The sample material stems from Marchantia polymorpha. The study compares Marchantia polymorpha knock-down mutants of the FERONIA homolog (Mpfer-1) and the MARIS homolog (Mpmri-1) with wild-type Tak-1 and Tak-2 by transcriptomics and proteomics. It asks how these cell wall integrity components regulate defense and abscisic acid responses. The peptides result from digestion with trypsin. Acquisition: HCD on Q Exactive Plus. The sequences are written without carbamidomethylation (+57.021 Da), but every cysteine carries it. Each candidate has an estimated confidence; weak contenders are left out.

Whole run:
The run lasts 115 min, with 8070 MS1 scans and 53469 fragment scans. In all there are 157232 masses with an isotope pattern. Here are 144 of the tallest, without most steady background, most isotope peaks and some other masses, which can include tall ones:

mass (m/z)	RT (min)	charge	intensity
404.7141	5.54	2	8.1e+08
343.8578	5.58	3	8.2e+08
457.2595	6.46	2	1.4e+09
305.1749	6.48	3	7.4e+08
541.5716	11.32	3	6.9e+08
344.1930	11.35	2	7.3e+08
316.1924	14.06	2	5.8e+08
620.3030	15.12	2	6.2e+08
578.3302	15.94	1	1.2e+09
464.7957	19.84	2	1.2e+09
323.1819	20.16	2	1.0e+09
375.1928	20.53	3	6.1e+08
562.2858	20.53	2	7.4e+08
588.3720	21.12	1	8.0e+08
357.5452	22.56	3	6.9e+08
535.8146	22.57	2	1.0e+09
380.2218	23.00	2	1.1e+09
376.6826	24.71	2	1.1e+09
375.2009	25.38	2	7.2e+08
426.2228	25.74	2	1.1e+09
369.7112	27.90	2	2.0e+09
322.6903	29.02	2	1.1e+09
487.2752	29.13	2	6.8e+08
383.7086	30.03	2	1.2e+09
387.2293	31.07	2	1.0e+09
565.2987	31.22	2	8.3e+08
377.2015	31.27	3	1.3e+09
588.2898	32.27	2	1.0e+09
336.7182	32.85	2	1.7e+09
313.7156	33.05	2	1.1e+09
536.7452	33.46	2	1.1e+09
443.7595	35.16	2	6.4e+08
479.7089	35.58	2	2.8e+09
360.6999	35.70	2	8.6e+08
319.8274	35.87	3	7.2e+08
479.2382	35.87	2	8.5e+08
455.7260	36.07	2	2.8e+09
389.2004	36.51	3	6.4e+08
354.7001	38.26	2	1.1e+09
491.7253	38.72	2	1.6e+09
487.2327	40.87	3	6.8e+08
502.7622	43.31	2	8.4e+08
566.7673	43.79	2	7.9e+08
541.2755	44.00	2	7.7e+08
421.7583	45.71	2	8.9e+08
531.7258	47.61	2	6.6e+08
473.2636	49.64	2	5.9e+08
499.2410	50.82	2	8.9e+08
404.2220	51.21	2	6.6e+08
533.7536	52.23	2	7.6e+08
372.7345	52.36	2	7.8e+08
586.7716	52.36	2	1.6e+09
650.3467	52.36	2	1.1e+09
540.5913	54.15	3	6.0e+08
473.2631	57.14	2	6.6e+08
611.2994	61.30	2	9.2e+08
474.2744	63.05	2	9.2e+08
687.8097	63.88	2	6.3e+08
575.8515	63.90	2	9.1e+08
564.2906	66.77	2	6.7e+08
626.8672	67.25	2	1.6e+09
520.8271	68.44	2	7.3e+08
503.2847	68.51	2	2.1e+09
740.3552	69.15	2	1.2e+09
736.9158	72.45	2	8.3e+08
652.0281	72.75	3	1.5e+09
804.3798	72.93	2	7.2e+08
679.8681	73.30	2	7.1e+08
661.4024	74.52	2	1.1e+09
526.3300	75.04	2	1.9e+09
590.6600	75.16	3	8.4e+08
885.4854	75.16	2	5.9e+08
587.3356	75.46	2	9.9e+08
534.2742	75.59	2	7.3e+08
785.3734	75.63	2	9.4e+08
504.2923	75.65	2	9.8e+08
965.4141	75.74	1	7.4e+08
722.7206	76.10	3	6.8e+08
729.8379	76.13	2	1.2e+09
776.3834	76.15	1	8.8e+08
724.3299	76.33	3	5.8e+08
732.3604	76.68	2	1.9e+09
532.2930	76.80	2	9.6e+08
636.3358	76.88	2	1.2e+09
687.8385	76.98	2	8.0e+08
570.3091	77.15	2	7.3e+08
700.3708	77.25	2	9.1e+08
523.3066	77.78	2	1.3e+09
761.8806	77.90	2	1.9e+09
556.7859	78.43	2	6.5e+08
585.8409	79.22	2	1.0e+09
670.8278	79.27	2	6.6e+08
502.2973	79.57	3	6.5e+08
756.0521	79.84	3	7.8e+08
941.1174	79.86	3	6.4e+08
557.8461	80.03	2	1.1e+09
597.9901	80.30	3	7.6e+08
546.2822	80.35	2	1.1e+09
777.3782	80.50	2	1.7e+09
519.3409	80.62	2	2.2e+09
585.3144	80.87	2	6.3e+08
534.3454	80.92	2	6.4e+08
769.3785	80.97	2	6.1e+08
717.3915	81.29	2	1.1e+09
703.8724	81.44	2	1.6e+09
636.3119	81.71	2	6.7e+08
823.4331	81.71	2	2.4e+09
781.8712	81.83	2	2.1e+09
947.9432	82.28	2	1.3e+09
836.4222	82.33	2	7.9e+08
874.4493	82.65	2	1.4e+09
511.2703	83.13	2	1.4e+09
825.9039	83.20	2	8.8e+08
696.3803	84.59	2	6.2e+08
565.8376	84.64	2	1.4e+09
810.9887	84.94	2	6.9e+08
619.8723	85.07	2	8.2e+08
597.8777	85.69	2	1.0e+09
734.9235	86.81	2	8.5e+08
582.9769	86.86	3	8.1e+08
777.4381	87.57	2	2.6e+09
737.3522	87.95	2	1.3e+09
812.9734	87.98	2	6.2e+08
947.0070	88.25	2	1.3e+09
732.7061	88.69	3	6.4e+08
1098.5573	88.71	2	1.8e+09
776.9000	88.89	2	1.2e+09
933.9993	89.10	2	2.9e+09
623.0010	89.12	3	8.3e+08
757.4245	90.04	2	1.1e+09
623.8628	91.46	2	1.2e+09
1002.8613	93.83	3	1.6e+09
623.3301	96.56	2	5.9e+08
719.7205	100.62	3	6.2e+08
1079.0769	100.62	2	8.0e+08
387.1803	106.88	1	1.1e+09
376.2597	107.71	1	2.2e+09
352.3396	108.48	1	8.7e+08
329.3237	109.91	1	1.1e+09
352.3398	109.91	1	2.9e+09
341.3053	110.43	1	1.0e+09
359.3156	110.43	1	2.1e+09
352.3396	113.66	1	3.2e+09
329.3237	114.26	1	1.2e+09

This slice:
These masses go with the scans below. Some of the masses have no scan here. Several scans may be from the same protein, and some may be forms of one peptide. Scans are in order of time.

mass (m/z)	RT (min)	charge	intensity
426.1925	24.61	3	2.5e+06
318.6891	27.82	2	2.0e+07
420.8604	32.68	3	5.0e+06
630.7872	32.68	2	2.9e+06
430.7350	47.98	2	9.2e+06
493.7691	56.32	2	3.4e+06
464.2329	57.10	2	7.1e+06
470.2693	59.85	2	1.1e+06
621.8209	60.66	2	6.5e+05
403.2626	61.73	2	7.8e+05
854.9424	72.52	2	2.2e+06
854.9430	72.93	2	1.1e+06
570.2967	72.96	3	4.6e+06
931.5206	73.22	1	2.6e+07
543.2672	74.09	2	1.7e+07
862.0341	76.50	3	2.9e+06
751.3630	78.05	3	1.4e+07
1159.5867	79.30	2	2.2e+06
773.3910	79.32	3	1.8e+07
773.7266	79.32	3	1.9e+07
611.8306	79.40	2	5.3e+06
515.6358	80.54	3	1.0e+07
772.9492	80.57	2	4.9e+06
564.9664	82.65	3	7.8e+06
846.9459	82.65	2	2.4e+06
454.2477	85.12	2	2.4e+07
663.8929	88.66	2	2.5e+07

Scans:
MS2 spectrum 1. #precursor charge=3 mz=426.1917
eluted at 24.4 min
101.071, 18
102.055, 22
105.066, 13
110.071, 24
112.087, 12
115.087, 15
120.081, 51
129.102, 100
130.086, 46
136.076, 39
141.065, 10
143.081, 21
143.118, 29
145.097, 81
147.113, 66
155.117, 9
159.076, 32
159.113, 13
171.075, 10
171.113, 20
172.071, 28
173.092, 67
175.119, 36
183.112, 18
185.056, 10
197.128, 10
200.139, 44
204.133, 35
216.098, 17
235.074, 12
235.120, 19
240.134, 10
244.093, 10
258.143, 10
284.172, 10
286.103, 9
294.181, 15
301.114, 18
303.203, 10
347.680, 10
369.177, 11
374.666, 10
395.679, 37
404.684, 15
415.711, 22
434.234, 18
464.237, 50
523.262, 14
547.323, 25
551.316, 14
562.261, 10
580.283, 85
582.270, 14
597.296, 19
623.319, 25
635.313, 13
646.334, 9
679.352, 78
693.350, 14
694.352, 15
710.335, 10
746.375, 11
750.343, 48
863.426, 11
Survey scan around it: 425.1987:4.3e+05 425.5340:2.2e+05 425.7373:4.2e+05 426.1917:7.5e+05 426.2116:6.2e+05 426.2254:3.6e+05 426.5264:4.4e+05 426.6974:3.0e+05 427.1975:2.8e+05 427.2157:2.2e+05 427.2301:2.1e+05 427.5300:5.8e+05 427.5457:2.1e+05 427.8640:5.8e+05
Fragment annotation:
ion	m/z
y1 +K	147.113
y2 +G	204.133
y3 +V	303.203
y6 +NEF	693.350
y7^2 +H	415.711
y8^2 +P	464.237
b2 +M[Oxidation]S	235.074
y1-H2O	129.102
y1-NH3	130.086
b2-CH4SO	171.075
b3-CH4SO	286.103
E immonium	102.055
H immonium	110.071
F immonium	120.081
Peptide: M[Oxidation]SDPHNEFVGK (99%)
From: Spermatogenesis-associated protein 20-like TRX domain-containing protein (AXG93_369s1010, A0A176VST0)

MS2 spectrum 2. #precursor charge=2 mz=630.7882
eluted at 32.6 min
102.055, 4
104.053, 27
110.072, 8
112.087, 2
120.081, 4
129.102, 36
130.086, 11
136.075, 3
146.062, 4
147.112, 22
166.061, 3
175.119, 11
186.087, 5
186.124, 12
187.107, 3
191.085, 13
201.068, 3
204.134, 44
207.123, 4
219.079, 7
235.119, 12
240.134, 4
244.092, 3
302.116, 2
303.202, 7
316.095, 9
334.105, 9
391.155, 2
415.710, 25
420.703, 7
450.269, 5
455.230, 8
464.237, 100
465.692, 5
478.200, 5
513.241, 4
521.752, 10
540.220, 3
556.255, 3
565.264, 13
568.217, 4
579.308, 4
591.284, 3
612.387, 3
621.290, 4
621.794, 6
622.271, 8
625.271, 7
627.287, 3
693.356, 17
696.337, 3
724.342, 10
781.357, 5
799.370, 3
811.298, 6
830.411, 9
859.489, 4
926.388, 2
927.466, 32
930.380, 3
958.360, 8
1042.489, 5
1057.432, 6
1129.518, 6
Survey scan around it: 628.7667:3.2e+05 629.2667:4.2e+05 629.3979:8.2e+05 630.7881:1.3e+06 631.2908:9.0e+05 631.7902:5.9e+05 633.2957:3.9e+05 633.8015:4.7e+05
Against scan 1, this peptide measures about 15.99 Da lighter. Recurring here: that scan's y1, y2, y3, y6, y7^2 and y8^2. Shifted by that mass: that scan's b2 to 219.079.
Fragment annotation:
ion	m/z
y1 +K	147.112
y2 +G	204.134
y3 +V	303.202
y4 +F	450.269
y5 +E	579.308
y6 +N	693.356
y7 +H	830.411
y7^2	415.710
y8 +P	927.466
y8^2	464.237
y9 +D	1042.489
y9^2	521.752
y10 +S	1129.518
y10^2	565.264
b2 +MS	219.079
b3 +D	334.105
b5 +PH	568.217
b7 +NE	811.298
b8 +F	958.360
b9 +V	1057.432
y1-H2O	129.102
y1-NH3	130.086
y2-H2O	186.124
y2-NH3	187.107
y8-H2O^2	455.230
y9-NH3^2	513.241
y10-H2O^2	556.255
b2-H2O	201.068
b3-H2O	316.095
a2	191.085
a5	540.220
a8	930.380
parent-NH3^2	622.271
int. PH-CO	207.123
int. PH	235.119
int. NE	244.092
int. PHNE	478.200
int. PHNEF	625.271
int. PHNEFV	724.342
E immonium	102.055
M immonium	104.053
H immonium	110.072
F immonium	120.081
Peptide: MSDPHNEFVGK (99%)
From: Spermatogenesis-associated protein 20-like TRX domain-containing protein (AXG93_369s1010, A0A176VST0)

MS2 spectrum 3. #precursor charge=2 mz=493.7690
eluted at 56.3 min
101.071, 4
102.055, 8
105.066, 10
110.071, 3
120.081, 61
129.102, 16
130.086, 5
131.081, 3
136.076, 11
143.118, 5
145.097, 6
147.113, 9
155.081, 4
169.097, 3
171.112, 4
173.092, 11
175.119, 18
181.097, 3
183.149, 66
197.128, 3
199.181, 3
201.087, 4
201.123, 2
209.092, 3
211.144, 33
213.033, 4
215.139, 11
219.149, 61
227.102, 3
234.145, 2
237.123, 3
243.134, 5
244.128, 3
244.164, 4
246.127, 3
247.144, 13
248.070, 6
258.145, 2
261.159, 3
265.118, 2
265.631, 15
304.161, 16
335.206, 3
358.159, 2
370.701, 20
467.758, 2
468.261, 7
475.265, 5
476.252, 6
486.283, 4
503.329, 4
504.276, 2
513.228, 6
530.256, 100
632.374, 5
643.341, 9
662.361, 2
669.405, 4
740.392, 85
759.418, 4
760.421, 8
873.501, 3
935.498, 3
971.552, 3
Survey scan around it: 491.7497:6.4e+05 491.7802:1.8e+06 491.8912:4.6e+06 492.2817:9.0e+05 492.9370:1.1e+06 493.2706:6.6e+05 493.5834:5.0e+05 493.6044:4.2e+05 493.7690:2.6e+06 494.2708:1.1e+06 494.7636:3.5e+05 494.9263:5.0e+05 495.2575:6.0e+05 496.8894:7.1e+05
Fragment annotation:
ion	m/z
y1 +R	175.119
y2 +E	304.161
y4 +PE	530.256
y4^2	265.631
y5 +L	643.341
y6 +P	740.392
y6^2	370.701
b2 +FV	247.144
y4-NH3	513.228
a2	219.149
int. PL-CO	183.149
int. VP	197.128
int. PE-H2O	209.092
int. PL	211.144
int. PE	227.102
E immonium	102.055
F immonium	120.081
Peptide: FVPLPEER (99%)
From: Non-specific serine/threonine protein kinase (Mp_5g23620, A0AAF6BLJ2)

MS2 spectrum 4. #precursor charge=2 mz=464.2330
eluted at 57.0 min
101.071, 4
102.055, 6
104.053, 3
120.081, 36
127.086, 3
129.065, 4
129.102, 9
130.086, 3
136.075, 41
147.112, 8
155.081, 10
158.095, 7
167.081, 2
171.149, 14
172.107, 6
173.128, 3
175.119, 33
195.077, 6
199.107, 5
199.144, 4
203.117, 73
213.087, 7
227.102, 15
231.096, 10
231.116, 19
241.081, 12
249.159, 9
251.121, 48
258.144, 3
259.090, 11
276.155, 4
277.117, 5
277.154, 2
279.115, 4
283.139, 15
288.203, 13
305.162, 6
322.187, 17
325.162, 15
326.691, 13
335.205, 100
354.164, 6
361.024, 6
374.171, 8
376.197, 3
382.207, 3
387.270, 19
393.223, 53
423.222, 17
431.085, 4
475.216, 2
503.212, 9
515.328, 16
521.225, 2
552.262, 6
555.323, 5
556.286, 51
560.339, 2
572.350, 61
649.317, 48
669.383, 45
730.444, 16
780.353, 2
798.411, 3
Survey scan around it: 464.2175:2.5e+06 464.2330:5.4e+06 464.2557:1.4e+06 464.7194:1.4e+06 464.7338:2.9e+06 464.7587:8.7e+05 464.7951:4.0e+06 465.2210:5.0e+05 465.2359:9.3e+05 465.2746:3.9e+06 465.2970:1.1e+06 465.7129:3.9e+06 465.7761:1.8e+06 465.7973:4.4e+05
Fragment annotation:
ion	m/z
y1 +R	175.119
y2 +F	322.187
y3 +A	393.223
y4 +Y	556.286
y6 +EL	798.411
b2 +EE	259.090
y2-NH3	305.162
y3-NH3	376.197
b2-H2O	241.081
b3-H2O	354.164
a1	102.055
a2	231.096
F immonium	120.081
Y immonium	136.075
Peptide: EELYAFR (99%)
From: Spermatogenesis-associated protein 20-like TRX domain-containing protein (AXG93_369s1010, A0A176VST0)
Probable second peptide in the scan: FMPEFEK, 2+, precursor 464.22. Ions: y1 147.112, y2 276.155, b2 279.115, y3 423.222, y4 552.262, y5 649.317, y6 780.353

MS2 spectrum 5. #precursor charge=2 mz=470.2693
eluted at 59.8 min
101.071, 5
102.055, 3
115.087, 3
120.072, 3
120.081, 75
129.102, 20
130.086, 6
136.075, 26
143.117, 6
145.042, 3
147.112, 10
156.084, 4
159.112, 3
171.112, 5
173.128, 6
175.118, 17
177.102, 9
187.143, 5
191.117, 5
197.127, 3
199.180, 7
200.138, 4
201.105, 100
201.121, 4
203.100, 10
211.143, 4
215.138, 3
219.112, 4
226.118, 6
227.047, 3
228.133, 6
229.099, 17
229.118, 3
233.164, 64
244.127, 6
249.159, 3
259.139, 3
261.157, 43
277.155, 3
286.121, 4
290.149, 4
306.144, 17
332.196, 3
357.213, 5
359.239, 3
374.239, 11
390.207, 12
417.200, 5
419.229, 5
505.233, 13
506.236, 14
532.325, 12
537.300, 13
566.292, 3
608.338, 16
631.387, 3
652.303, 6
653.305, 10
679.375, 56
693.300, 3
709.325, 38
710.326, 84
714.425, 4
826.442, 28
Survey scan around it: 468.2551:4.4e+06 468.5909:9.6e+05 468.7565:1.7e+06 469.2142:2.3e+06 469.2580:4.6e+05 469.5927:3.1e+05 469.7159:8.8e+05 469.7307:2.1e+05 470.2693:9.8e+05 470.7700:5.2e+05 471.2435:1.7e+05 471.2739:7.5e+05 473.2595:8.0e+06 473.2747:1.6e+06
Fragment annotation:
ion	m/z
y1 +K	147.112
y3 +LN	374.239
y4 +Y	537.300
y5 +A	608.338
y7 +FA	826.442
b2 +IF	261.157
b3 +A	332.196
b5 +AY	566.292
b6 +L	679.375
y1-H2O	129.102
y1-NH3	130.086
y2-NH3	244.127
y3-NH3	357.213
a2	233.164
int. FA-CO	191.117
int. LN-CO	200.138
int. FA	219.112
int. LN	228.133
int. YL-CO	249.159
int. YL	277.155
int. FAA	290.149
int. AAY	306.144
int. AAYL	419.229
F immonium	120.081
Y immonium	136.075
Peptide: IFAAYLNK (99%)
From: aspartate kinase (AXG93_3415s1120, A0A176WGT5)

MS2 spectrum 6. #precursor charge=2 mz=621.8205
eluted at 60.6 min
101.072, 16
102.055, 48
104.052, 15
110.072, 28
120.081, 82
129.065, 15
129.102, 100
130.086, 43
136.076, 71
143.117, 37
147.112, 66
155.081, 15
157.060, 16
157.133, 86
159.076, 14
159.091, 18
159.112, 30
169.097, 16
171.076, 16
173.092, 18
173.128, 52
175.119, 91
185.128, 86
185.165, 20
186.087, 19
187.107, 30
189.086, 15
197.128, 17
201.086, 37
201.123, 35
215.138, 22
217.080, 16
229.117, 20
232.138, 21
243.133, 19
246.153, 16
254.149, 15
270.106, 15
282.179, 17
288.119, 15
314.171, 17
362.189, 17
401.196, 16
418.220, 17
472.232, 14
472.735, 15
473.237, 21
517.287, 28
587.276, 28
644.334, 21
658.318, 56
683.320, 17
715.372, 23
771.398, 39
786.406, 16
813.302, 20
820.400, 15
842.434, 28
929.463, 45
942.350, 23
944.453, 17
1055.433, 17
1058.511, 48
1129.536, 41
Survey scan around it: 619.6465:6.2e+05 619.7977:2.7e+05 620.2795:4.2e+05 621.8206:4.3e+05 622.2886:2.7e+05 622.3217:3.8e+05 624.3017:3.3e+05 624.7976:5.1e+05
Fragment annotation:
ion	m/z
y1 +K	147.112
y3 +YY	473.237
y4 +N	587.276
y5 +A	658.318
y6 +I	771.398
y7 +A	842.434
y8 +S	929.463
y9 +E	1058.511
y10 +A	1129.536
b2 +IA	185.128
b3 +E	314.171
b4 +S	401.196
b5 +A	472.232
y1-H2O	129.102
y1-NH3	130.086
a2	157.133
int. AES-H2O	270.106
int. AES	288.119
E immonium	102.055
Y immonium	136.076
Peptide: IAESAIANYYK (99%)
From: Protein kinase domain-containing protein (Mp_7g09760, A0AAF6BXW0)

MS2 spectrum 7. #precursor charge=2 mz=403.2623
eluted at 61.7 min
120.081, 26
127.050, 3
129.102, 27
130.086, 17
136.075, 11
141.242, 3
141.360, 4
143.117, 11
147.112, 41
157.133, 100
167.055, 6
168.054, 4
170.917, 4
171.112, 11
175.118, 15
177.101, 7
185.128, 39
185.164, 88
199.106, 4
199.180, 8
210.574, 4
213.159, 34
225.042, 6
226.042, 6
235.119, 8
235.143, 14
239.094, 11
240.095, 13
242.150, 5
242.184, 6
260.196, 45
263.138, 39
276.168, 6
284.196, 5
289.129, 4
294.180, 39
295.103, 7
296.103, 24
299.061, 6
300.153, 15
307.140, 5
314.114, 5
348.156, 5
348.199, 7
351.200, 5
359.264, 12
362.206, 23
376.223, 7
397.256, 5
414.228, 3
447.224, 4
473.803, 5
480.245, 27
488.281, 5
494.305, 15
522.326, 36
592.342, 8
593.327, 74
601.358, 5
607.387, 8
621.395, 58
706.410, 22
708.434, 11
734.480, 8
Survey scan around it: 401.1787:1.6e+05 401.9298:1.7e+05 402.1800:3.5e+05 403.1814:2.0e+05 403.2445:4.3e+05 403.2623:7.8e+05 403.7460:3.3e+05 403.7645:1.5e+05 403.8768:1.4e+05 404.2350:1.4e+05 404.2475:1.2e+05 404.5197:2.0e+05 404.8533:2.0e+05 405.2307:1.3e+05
Fragment annotation:
ion	m/z
y1 +K	147.112
y2 +L	260.196
y3 +V	359.264
y4 +Y	522.326
y5 +V	621.395
y6 +L	734.480
b2 +AL	185.128
b3 +V	284.196
y1-H2O	129.102
y1-NH3	130.086
y2-H2O	242.184
a2	157.133
int. VYV	362.206
int. LVY	376.223
Y immonium	136.075
Peptide: ALVYVLK (99%)
From: Non-specific serine/threonine protein kinase (Mp_5g23620, A0AAF6BLJ2)

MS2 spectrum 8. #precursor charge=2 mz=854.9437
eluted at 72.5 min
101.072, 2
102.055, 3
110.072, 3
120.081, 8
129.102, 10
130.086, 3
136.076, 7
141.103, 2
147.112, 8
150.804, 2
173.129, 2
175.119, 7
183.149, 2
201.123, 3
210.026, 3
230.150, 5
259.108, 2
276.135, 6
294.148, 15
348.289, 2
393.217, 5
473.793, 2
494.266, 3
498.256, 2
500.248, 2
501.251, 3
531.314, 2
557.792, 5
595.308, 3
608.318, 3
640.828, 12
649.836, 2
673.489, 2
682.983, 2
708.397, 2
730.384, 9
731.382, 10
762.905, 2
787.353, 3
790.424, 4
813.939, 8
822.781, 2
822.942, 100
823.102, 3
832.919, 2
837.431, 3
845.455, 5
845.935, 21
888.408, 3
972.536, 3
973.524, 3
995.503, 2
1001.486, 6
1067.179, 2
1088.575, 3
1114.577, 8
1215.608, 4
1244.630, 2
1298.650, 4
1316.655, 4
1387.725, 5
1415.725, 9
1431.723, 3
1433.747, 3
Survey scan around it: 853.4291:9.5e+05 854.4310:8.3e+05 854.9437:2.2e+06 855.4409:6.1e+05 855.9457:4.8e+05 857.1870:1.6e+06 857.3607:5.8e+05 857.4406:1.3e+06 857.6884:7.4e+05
Fragment annotation:
ion	m/z
y1 +K	147.112
y2 +M[Oxidation]	294.148
y3 +V	393.217
y4 +T	494.266
y5 +T	595.308
y6 +L	708.397
y14^2	790.424
b4	500.248
b7 +SAE	787.353
b8 +T	888.408
b9 +L	1001.486
b9^2	501.251
b10 +L	1114.577
b10^2	557.792
b11 +T	1215.608
b11^2	608.318
b12 +T	1316.655
b13 +V	1415.725
y1-H2O	129.102
y1-NH3	130.086
y2-CH4SO	230.150
y5-CH4SO	531.314
b12-H2O	1298.650
b12-H2O^2	649.836
a1	102.055
parent-CH4SO^2	822.942
parent-H2O^2	845.935
Peptide: ERDVSAETLLTTVM[Oxidation]K (99%)
From: aspartate kinase (AXG93_3415s1120, A0A176WGT5)

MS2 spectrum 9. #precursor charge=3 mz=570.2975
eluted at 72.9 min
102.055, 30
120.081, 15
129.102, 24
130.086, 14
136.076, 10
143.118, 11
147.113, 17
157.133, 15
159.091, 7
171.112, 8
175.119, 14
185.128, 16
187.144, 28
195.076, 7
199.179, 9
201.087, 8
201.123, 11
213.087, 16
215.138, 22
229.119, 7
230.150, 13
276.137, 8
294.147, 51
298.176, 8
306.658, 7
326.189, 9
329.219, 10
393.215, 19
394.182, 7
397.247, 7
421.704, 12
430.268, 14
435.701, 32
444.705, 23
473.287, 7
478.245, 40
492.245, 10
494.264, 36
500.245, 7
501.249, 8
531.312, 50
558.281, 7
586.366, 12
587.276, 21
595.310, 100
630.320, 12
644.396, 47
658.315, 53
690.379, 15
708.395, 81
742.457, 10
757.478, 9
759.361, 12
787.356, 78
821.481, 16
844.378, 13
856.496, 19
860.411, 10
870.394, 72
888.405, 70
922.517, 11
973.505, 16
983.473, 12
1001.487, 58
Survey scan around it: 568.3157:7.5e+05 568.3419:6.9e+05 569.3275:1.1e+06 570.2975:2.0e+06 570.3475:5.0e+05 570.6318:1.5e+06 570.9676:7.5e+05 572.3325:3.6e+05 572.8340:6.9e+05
The same neutral mass as scan 8, at another charge and at about the same time. The peaks in common include that scan's b9, b9^2, y1, y2, y3, y4, y5 and y6.
Fragment annotation:
ion	m/z
y1 +K	147.113
y2 +M[Oxidation]	294.147
y3 +V	393.215
y4 +T	494.264
y5 +T	595.310
y6 +L	708.395
y7 +L	821.481
y8 +T	922.517
b4	500.245
b5 +S	587.276
b6 +A	658.315
b7 +E	787.356
b7^2	394.182
b8 +T	888.405
b8^2	444.705
b9 +L	1001.487
b9^2	501.249
y1-H2O	129.102
y1-NH3	130.086
y2-CH4SO	230.150
y2-H2O	276.137
y3-CH4SO	329.219
y4-CH4SO	430.268
y5-CH4SO	531.312
y6-CH4SO	644.396
y6-H2O	690.379
y7-CH4SO	757.478
b8-H2O	870.394
b8-H2O^2	435.701
b9-H2O	983.473
b9-H2O^2	492.245
a1	102.055
a6	630.320
a7	759.361
a8	860.411
int. TL-CO	187.144
int. AE	201.087
int. TV	201.123
int. TL	215.138
Peptide: ERDVSAETLLTTVM[Oxidation]K (99%)
From: aspartate kinase (AXG93_3415s1120, A0A176WGT5)

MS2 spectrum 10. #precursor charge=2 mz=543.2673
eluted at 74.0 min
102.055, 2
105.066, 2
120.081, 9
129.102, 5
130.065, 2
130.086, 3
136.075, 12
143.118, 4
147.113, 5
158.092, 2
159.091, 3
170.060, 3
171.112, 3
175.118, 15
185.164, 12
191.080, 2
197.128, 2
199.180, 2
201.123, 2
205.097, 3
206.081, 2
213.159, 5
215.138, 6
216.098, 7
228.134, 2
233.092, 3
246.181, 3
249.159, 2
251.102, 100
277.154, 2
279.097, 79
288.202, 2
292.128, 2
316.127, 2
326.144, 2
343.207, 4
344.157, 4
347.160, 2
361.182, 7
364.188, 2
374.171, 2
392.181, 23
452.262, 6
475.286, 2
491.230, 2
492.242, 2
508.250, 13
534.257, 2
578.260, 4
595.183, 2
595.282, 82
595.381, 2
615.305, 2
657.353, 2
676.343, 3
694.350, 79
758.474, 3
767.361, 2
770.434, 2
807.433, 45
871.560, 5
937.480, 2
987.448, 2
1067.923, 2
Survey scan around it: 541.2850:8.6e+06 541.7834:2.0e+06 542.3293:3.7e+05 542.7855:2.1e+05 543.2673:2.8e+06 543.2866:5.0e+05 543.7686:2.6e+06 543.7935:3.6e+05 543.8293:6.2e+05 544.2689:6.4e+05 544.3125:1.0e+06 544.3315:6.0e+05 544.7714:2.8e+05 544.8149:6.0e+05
Fragment annotation:
ion	m/z
y1 +R	175.118
y3 +GE	361.182
y4 +F	508.250
y5 +S	595.282
y6 +V	694.350
y7 +L	807.433
b2 +DY	279.097
b3 +L	392.181
y1-NH3	158.092
y3-NH3	344.157
y5-NH3	578.260
y6-H2O	676.343
b3-H2O	374.171
a2	251.102
a3	364.188
parent-H2O^2	534.257
int. LV-CO	185.164
int. FG	205.097
int. LV	213.159
int. YL-CO	249.159
int. YL	277.154
int. SFG	292.128
E immonium	102.055
F immonium	120.081
Y immonium	136.075
Peptide: DYLVSFGER (99%)
From: aspartate kinase (AXG93_3415s1120, A0A176WGT5)

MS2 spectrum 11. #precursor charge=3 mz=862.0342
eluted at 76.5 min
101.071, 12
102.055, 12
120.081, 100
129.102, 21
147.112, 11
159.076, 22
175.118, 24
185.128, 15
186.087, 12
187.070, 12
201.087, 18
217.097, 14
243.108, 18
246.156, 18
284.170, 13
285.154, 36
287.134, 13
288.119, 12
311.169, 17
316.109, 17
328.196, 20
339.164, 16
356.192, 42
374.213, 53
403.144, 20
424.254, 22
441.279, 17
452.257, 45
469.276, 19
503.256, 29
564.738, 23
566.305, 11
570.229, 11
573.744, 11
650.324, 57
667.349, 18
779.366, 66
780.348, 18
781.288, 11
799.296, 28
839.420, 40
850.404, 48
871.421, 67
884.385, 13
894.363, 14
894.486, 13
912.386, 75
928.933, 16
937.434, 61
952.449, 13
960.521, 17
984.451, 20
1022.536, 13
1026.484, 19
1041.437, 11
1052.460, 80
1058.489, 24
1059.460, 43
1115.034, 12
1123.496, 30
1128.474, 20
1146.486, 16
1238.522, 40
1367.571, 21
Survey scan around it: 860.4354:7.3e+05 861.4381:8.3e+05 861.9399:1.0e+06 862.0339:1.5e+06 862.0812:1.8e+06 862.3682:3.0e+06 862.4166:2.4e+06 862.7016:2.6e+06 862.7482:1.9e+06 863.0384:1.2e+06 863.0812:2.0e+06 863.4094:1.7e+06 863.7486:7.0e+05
Fragment annotation:
ion	m/z
y1 +R	175.118
y2 +A	246.156
y4 +GA	374.213
y5 +E	503.256
y6 +F	650.324
y7 +E	779.366
y8 +A	850.404
y9 +S	937.434
y10 +D	1052.460
y11 +A	1123.496
y12 +D	1238.522
y13 +E	1367.571
b5	570.229
b8 +DGG	799.296
b9 +I	912.386
b10 +F	1059.460
b11 +S	1146.486
b11^2	573.744
y17-H2O^2	884.385
b8-H2O	781.288
b11-H2O	1128.474
b11-H2O^2	564.738
a1	102.055
int. SA	159.076
int. AD	187.070
int. AE	201.087
int. SAE	288.119
int. SAED	403.144
F immonium	120.081
Peptide: EMTHADGGIFSAEDADSAEFEGAAR (99%)
From: Spermatogenesis-associated protein 20-like TRX domain-containing protein (AXG93_369s1010, A0A176VST0)

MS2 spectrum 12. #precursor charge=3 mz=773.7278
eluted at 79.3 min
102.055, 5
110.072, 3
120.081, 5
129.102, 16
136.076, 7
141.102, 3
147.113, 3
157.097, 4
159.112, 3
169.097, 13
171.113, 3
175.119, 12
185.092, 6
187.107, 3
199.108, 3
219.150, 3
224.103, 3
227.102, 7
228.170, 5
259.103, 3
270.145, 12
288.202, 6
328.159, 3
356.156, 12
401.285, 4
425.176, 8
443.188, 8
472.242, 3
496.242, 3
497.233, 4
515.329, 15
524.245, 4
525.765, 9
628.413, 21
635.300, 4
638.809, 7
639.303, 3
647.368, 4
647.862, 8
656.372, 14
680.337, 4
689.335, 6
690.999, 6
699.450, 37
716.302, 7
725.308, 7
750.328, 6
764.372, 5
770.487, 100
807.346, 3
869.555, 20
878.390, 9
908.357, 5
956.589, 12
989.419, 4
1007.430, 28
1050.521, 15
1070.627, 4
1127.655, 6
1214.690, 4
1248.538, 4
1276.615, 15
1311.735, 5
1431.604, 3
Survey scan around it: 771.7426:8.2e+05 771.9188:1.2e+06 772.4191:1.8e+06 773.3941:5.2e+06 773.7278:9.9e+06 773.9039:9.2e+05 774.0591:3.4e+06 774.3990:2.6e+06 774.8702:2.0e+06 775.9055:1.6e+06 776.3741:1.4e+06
Fragment annotation:
ion	m/z
y1 +R	175.119
y2 +L	288.202
y3 +L	401.285
y4 +N	515.329
y5 +L	628.413
y6 +A	699.450
y7 +A	770.487
y8 +V	869.555
y9 +S	956.589
y10 +N	1070.627
y11 +G	1127.655
y12 +S	1214.690
y13 +P	1311.735
y13^2	656.372
b2 +VK	228.170
b4 +ED	472.242
b5 +Y	635.300
b6 +D	750.328
b7 +G	807.346
b8 +A	878.390
b9 +E	1007.430
b12 +PSG	1248.538
b14^2 +NS	725.308
y13-H2O^2	647.368
y13-NH3^2	647.862
b9-H2O	989.419
b14-H2O	1431.604
b14-H2O^2	716.302
int. PS-CO	157.097
int. SV-CO	159.112
int. SV-H2O	169.097
int. VA	171.113
int. PS	185.092
int. SV	187.107
int. EP-CO	199.108
int. EP	227.102
int. SGN	259.103
int. PSGN	356.156
int. PSGNS	443.188
E immonium	102.055
Y immonium	136.076
Peptide: VKEDYDGAEPSGNSVAALNLLR picked at isotope +1 (99%)
From: Spermatogenesis-associated protein 20-like TRX domain-containing protein (AXG93_369s1010, A0A176VST0)

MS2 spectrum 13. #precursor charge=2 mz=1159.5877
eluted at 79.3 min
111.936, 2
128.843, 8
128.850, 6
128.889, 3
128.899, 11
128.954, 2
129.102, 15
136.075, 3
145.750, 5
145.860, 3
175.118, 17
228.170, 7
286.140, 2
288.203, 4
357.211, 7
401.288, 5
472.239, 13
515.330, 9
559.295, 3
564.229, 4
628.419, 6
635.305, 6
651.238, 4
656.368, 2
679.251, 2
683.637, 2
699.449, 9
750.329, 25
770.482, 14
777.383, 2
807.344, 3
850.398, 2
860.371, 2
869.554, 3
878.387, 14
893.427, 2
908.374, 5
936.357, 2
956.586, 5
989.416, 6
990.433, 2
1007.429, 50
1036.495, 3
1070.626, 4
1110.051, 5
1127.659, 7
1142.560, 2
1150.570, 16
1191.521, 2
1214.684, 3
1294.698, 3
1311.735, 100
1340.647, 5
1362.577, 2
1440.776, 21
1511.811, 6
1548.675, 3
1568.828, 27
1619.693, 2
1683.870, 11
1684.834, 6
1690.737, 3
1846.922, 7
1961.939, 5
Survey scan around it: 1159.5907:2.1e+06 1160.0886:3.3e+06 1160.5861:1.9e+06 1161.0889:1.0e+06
Fragment annotation:
ion	m/z
y1 +R	175.118
y2 +L	288.203
y3 +L	401.288
y4 +N	515.330
y5 +L	628.419
y6 +A	699.449
y7 +A	770.482
y8 +V	869.554
y9 +S	956.586
y10 +N	1070.626
y11 +G	1127.659
y12 +S	1214.684
y13 +P	1311.735
y13^2	656.368
y14 +E	1440.776
y15 +A	1511.811
y16 +G	1568.828
y17 +D	1683.870
y18 +Y	1846.922
y19 +D	1961.939
y21^2 +KE	1110.051
b2 +VK	228.170
b3 +E	357.211
b4 +D	472.239
b5 +Y	635.305
b6 +D	750.329
b7 +G	807.344
b8 +A	878.387
b9 +E	1007.429
b11 +PS	1191.521
b13 +GN	1362.577
b15 +SV	1548.675
b16 +A	1619.693
b17 +A	1690.737
y13-NH3	1294.698
b8-H2O	860.371
b9-H2O	989.416
b18-H2O^2	893.427
parent-H2O^2	1150.570
Y immonium	136.075
Peptide: VKEDYDGAEPSGNSVAALNLLR (99%)
From: Spermatogenesis-associated protein 20-like TRX domain-containing protein (AXG93_369s1010, A0A176VST0)

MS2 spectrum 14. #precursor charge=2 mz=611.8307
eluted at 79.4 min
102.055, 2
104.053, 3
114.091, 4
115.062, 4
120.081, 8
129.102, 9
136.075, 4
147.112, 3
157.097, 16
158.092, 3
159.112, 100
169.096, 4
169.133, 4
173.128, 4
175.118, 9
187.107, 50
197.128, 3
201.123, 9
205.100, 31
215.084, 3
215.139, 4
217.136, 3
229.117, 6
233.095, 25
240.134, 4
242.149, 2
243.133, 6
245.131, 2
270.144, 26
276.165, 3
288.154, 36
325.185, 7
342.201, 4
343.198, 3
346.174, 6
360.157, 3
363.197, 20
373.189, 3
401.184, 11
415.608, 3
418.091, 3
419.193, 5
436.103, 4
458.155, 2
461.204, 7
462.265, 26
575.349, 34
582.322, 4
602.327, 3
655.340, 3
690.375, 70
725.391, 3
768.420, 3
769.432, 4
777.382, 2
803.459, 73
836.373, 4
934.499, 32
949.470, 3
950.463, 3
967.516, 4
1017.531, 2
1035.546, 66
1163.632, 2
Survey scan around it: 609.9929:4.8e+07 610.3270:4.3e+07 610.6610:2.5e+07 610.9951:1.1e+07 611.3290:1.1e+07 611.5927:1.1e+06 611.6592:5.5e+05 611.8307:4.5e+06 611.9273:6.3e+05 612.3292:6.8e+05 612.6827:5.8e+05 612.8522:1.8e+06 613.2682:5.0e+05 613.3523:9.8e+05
Fragment annotation:
ion	m/z
y1 +R	175.118
y2 +T	276.165
y3 +S	363.197
y4 +V	462.265
y5 +I	575.349
y6 +D	690.375
y7 +L	803.459
y8 +M	934.499
y9 +T	1035.546
b2 +SV	187.107
b3 +T	288.154
b4 +M	419.193
y1-NH3	158.092
y3-NH3	346.174
y9-H2O	1017.531
b2-H2O	169.096
b3-H2O	270.144
b4-H2O	401.184
a2	159.112
parent-H2O^2	602.327
int. VT-CO	173.128
int. VT	201.123
int. TM-CO	205.100
int. TM-H2O	215.084
int. ML-CO	217.136
int. LD	229.117
int. TM	233.095
int. ML	245.131
int. LDI	342.201
int. MLD	360.157
int. TMLD	461.204
M immonium	104.053
Peptide: SVTMLDIVSTR picked at isotope +1 (99%)
From: aspartate kinase (AXG93_3415s1120, A0A176WGT5)

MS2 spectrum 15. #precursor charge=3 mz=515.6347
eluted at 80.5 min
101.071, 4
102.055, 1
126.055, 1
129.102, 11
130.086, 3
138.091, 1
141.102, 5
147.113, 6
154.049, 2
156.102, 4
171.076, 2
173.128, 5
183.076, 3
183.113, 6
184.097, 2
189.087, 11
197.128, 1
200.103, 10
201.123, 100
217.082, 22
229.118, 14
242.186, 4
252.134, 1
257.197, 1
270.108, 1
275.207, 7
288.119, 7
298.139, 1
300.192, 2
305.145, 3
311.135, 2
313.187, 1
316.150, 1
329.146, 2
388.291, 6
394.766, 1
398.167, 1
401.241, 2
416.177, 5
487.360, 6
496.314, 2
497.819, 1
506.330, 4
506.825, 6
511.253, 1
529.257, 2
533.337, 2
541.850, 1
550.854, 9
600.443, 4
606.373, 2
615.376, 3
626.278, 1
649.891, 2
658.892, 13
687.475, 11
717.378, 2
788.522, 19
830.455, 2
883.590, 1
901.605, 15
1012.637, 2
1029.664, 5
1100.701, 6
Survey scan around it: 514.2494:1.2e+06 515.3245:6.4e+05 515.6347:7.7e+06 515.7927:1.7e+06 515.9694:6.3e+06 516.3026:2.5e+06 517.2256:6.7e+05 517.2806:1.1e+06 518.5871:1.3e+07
Fragment annotation:
ion	m/z
y1 +K	147.113
y2 +K	275.207
y3 +L	388.291
y4 +V	487.360
y5 +I	600.443
y6 +S	687.475
y7 +T	788.522
y7^2	394.766
y8 +L	901.605
y9 +Q	1029.664
y10 +A	1100.701
y10^2	550.854
y11^2 +E	615.376
y12^2 +S	658.892
b2 +DL	229.118
b3 +S	316.150
y1-H2O	129.102
y1-NH3	130.086
y2-H2O	257.197
y8-H2O	883.590
y9-NH3	1012.637
y9-H2O^2	506.330
y9-NH3^2	506.825
y10-H2O^2	541.850
y11-H2O^2	606.373
y12-H2O^2	649.891
b3-H2O	298.139
b6-H2O	626.278
a2	201.123
int. TS-H2O	171.076
int. TS	189.087
int. AQ	200.103
int. SE	217.082
int. LK	242.186
int. SEA-H2O	270.108
int. SEA	288.119
int. SIV	300.192
int. EAQ-H2O	311.135
int. AQL	313.187
int. EAQ	329.146
int. TSIV	401.241
int. SEAQ	416.177
Q immonium	101.071
E immonium	102.055
Peptide: DLSEAQLTSIVLKK (99%)
From: aspartate kinase (AXG93_3415s1120, A0A176WGT5)

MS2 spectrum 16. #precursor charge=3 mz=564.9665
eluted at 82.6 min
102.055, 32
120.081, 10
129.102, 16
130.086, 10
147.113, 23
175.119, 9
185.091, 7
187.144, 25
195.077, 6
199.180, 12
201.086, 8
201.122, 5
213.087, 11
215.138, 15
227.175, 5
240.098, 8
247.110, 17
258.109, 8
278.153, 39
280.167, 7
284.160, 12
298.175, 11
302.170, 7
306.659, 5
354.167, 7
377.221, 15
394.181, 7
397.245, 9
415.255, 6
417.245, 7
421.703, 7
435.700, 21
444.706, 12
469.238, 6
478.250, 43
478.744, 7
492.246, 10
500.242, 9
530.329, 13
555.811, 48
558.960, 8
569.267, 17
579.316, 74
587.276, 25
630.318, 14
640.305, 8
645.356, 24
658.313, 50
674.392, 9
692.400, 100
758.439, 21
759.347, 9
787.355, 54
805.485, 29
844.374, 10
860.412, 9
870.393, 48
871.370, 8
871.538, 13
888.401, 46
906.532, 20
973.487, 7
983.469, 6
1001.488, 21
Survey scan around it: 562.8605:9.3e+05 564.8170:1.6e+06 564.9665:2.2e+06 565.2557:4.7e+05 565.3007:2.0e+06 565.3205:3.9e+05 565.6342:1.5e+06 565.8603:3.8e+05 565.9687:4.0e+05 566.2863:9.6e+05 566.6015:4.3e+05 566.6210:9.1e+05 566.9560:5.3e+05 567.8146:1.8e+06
Compared with scan 9, this peptide measures about 15.99 Da lighter. The peaks in common include that scan's b5, b6, b7, b7^2, b8, b8^2, b9 and y1. Shifted by that mass: that scan's y2 to 278.153, y3 to 377.221, y5 to 579.316, y6 to 692.400, y7 to 805.485.
Fragment annotation:
ion	m/z
y1 +K	147.113
y2 +M	278.153
y3 +V	377.221
y5 +TT	579.316
y6 +L	692.400
y7 +L	805.485
y8 +T	906.532
b4	500.242
b5 +S	587.276
b6 +A	658.313
b7 +E	787.355
b7^2	394.181
b8 +T	888.401
b8^2	444.706
b9 +L	1001.488
y1-H2O	129.102
y1-NH3	130.086
y6-H2O	674.392
b5-H2O	569.267
b6-H2O	640.305
b8-H2O	870.393
b8-NH3	871.370
b8-H2O^2	435.700
b9-H2O	983.469
b9-H2O^2	492.246
a1	102.055
a6	630.318
a8	860.412
a9	973.487
parent-H2O^3	558.960
int. TL-CO	187.144
int. LL-CO	199.180
int. AE	201.086
int. TV	201.122
int. TL	215.138
int. LL	227.175
int. TTV-H2O	284.160
int. TTV	302.170
int. LTTV	415.255
Peptide: ERDVSAETLLTTVMK (99%)
From: aspartate kinase (AXG93_3415s1120, A0A176WGT5)

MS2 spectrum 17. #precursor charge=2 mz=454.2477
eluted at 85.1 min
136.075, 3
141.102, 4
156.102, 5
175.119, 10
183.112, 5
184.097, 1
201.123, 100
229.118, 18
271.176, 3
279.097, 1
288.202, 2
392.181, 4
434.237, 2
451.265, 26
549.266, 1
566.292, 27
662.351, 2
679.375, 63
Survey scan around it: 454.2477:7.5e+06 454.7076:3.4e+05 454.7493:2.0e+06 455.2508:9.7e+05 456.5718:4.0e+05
Fragment annotation:
ion	m/z
y1 +R	175.119
y2 +L	288.202
y3 +Y	451.265
y4 +D	566.292
y5 +L	679.375
b2 +DI	229.118
y2-NH3	271.176
y3-NH3	434.237
y4-NH3	549.266
y5-NH3	662.351
a2	201.123
int. DY	279.097
int. LDY	392.181
Y immonium	136.075
Peptide: DILDYLR (95%)
From: Spermatogenesis-associated protein 20-like TRX domain-containing protein (AXG93_369s1010, A0A176VST0)

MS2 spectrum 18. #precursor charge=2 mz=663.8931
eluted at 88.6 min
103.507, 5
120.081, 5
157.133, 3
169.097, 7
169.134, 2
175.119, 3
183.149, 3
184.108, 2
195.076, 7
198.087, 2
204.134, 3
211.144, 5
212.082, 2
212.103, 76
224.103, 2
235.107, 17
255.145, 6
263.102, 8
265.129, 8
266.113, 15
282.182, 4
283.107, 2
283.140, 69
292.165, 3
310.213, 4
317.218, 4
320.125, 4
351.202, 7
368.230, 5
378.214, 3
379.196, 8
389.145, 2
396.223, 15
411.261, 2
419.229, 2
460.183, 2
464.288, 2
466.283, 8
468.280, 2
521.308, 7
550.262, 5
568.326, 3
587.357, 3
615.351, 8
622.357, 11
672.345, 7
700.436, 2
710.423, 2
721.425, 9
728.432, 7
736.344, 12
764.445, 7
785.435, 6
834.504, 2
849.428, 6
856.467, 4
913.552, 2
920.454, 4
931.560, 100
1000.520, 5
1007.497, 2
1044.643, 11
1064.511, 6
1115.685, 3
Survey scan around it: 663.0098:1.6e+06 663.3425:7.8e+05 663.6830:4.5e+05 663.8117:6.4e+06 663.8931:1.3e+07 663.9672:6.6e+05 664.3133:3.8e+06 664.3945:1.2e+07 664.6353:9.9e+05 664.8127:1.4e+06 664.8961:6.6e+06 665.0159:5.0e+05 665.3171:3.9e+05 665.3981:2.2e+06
Fragment annotation:
ion	m/z
y2 +GK	204.134
y3 +L	317.218
y4 +F	464.288
y5 +G	521.308
y6 +T	622.357
y7 +V	721.425
y8 +I	834.504
y9 +P	931.560
y9^2	466.283
y10 +I	1044.643
y11 +A	1115.685
b2 +NP	212.103
b3 +A	283.140
b4 +I	396.223
y9-H2O	913.552
b2-NH3	195.076
b3-H2O	265.129
b3-NH3	266.113
b4-H2O	378.214
b4-NH3	379.196
a2	184.108
a3	255.145
a4	368.230
int. PA	169.097
int. IP-CO	183.149
int. IP	211.144
int. PAI	282.182
int. PIV	310.213
int. PIVT	411.261
int. TGFL	419.229
int. PIVTG	468.280
int. PIVTGF	615.351
F immonium	120.081
Peptide: NPAIPIVTGFLGK (99%)
From: aspartate kinase (AXG93_3415s1120, A0A176WGT5)
Probable second peptide in the scan: DFGSALWDM[Oxidation]IR, 2+, precursor 663.81. Ions: y1 175.119, b2 263.102, b3 320.125, y4 550.262, y5 736.344, y6 849.428, y8 1007.497, y9 1064.511

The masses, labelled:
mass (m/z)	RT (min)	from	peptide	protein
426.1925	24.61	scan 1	M[Oxidation]SDPHNEFVGK	Spermatogenesis-associated protein 20-like TRX domain-containing protein (A0A176VST0)
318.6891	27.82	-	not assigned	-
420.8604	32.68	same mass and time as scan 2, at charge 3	MSDPHNEFVGK	Spermatogenesis-associated protein 20-like TRX domain-containing protein (A0A176VST0)
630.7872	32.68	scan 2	MSDPHNEFVGK	Spermatogenesis-associated protein 20-like TRX domain-containing protein (A0A176VST0)
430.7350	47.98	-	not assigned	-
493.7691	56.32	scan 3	FVPLPEER	Non-specific serine/threonine protein kinase (A0AAF6BLJ2)
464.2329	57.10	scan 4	EELYAFR	Spermatogenesis-associated protein 20-like TRX domain-containing protein (A0A176VST0)
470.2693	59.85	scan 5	IFAAYLNK	aspartate kinase (A0A176WGT5)
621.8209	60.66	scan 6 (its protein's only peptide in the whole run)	IAESAIANYYK	Protein kinase domain-containing protein (A0AAF6BXW0) (rests on one peptide)
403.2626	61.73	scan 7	ALVYVLK	Non-specific serine/threonine protein kinase (A0AAF6BLJ2)
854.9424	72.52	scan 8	ERDVSAETLLTTVM[Oxidation]K	aspartate kinase (A0A176WGT5)
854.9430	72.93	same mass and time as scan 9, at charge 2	ERDVSAETLLTTVM[Oxidation]K	aspartate kinase (A0A176WGT5)
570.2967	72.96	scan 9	ERDVSAETLLTTVM[Oxidation]K	aspartate kinase (A0A176WGT5)
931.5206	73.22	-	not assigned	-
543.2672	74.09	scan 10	DYLVSFGER	aspartate kinase (A0A176WGT5)
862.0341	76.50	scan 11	EMTHADGGIFSAEDADSAEFEGAAR	Spermatogenesis-associated protein 20-like TRX domain-containing protein (A0A176VST0)
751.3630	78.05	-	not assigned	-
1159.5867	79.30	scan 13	VKEDYDGAEPSGNSVAALNLLR	Spermatogenesis-associated protein 20-like TRX domain-containing protein (A0A176VST0)
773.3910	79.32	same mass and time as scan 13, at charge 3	VKEDYDGAEPSGNSVAALNLLR	Spermatogenesis-associated protein 20-like TRX domain-containing protein (A0A176VST0)
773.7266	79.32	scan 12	VKEDYDGAEPSGNSVAALNLLR picked at isotope +1	Spermatogenesis-associated protein 20-like TRX domain-containing protein (A0A176VST0)
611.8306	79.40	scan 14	SVTMLDIVSTR picked at isotope +1	aspartate kinase (A0A176WGT5)
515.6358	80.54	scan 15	DLSEAQLTSIVLKK	aspartate kinase (A0A176WGT5)
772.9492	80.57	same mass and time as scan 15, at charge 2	DLSEAQLTSIVLKK	aspartate kinase (A0A176WGT5)
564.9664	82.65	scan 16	ERDVSAETLLTTVMK	aspartate kinase (A0A176WGT5)
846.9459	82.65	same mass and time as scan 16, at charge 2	ERDVSAETLLTTVMK	aspartate kinase (A0A176WGT5)
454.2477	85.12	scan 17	DILDYLR	Spermatogenesis-associated protein 20-like TRX domain-containing protein (A0A176VST0)
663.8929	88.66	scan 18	NPAIPIVTGFLGK	aspartate kinase (A0A176WGT5)

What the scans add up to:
- Scans 1, 2, 4, 11, 12, 13 and 17: 5 peptides of Spermatogenesis-associated protein 20-like TRX domain-containing protein (AXG93_369s1010, A0A176VST0). These scans cover residues 472-478, 480-504, 547-557, 589-595 and 744-765 of its 922 residues.
- Scans 3 and 7: 2 peptides of Non-specific serine/threonine protein kinase (Mp_5g23620, A0AAF6BLJ2). These scans cover residues 1164-1170 and 3459-3466 of its 3977 residues.
- Scans 5, 8, 9, 10, 14, 15, 16 and 18: 6 peptides of aspartate kinase (AXG93_3415s1120, A0A176WGT5). These scans cover residues 95-109, 218-226, 231-238, 283-295 and 403-427 of its 565 residues.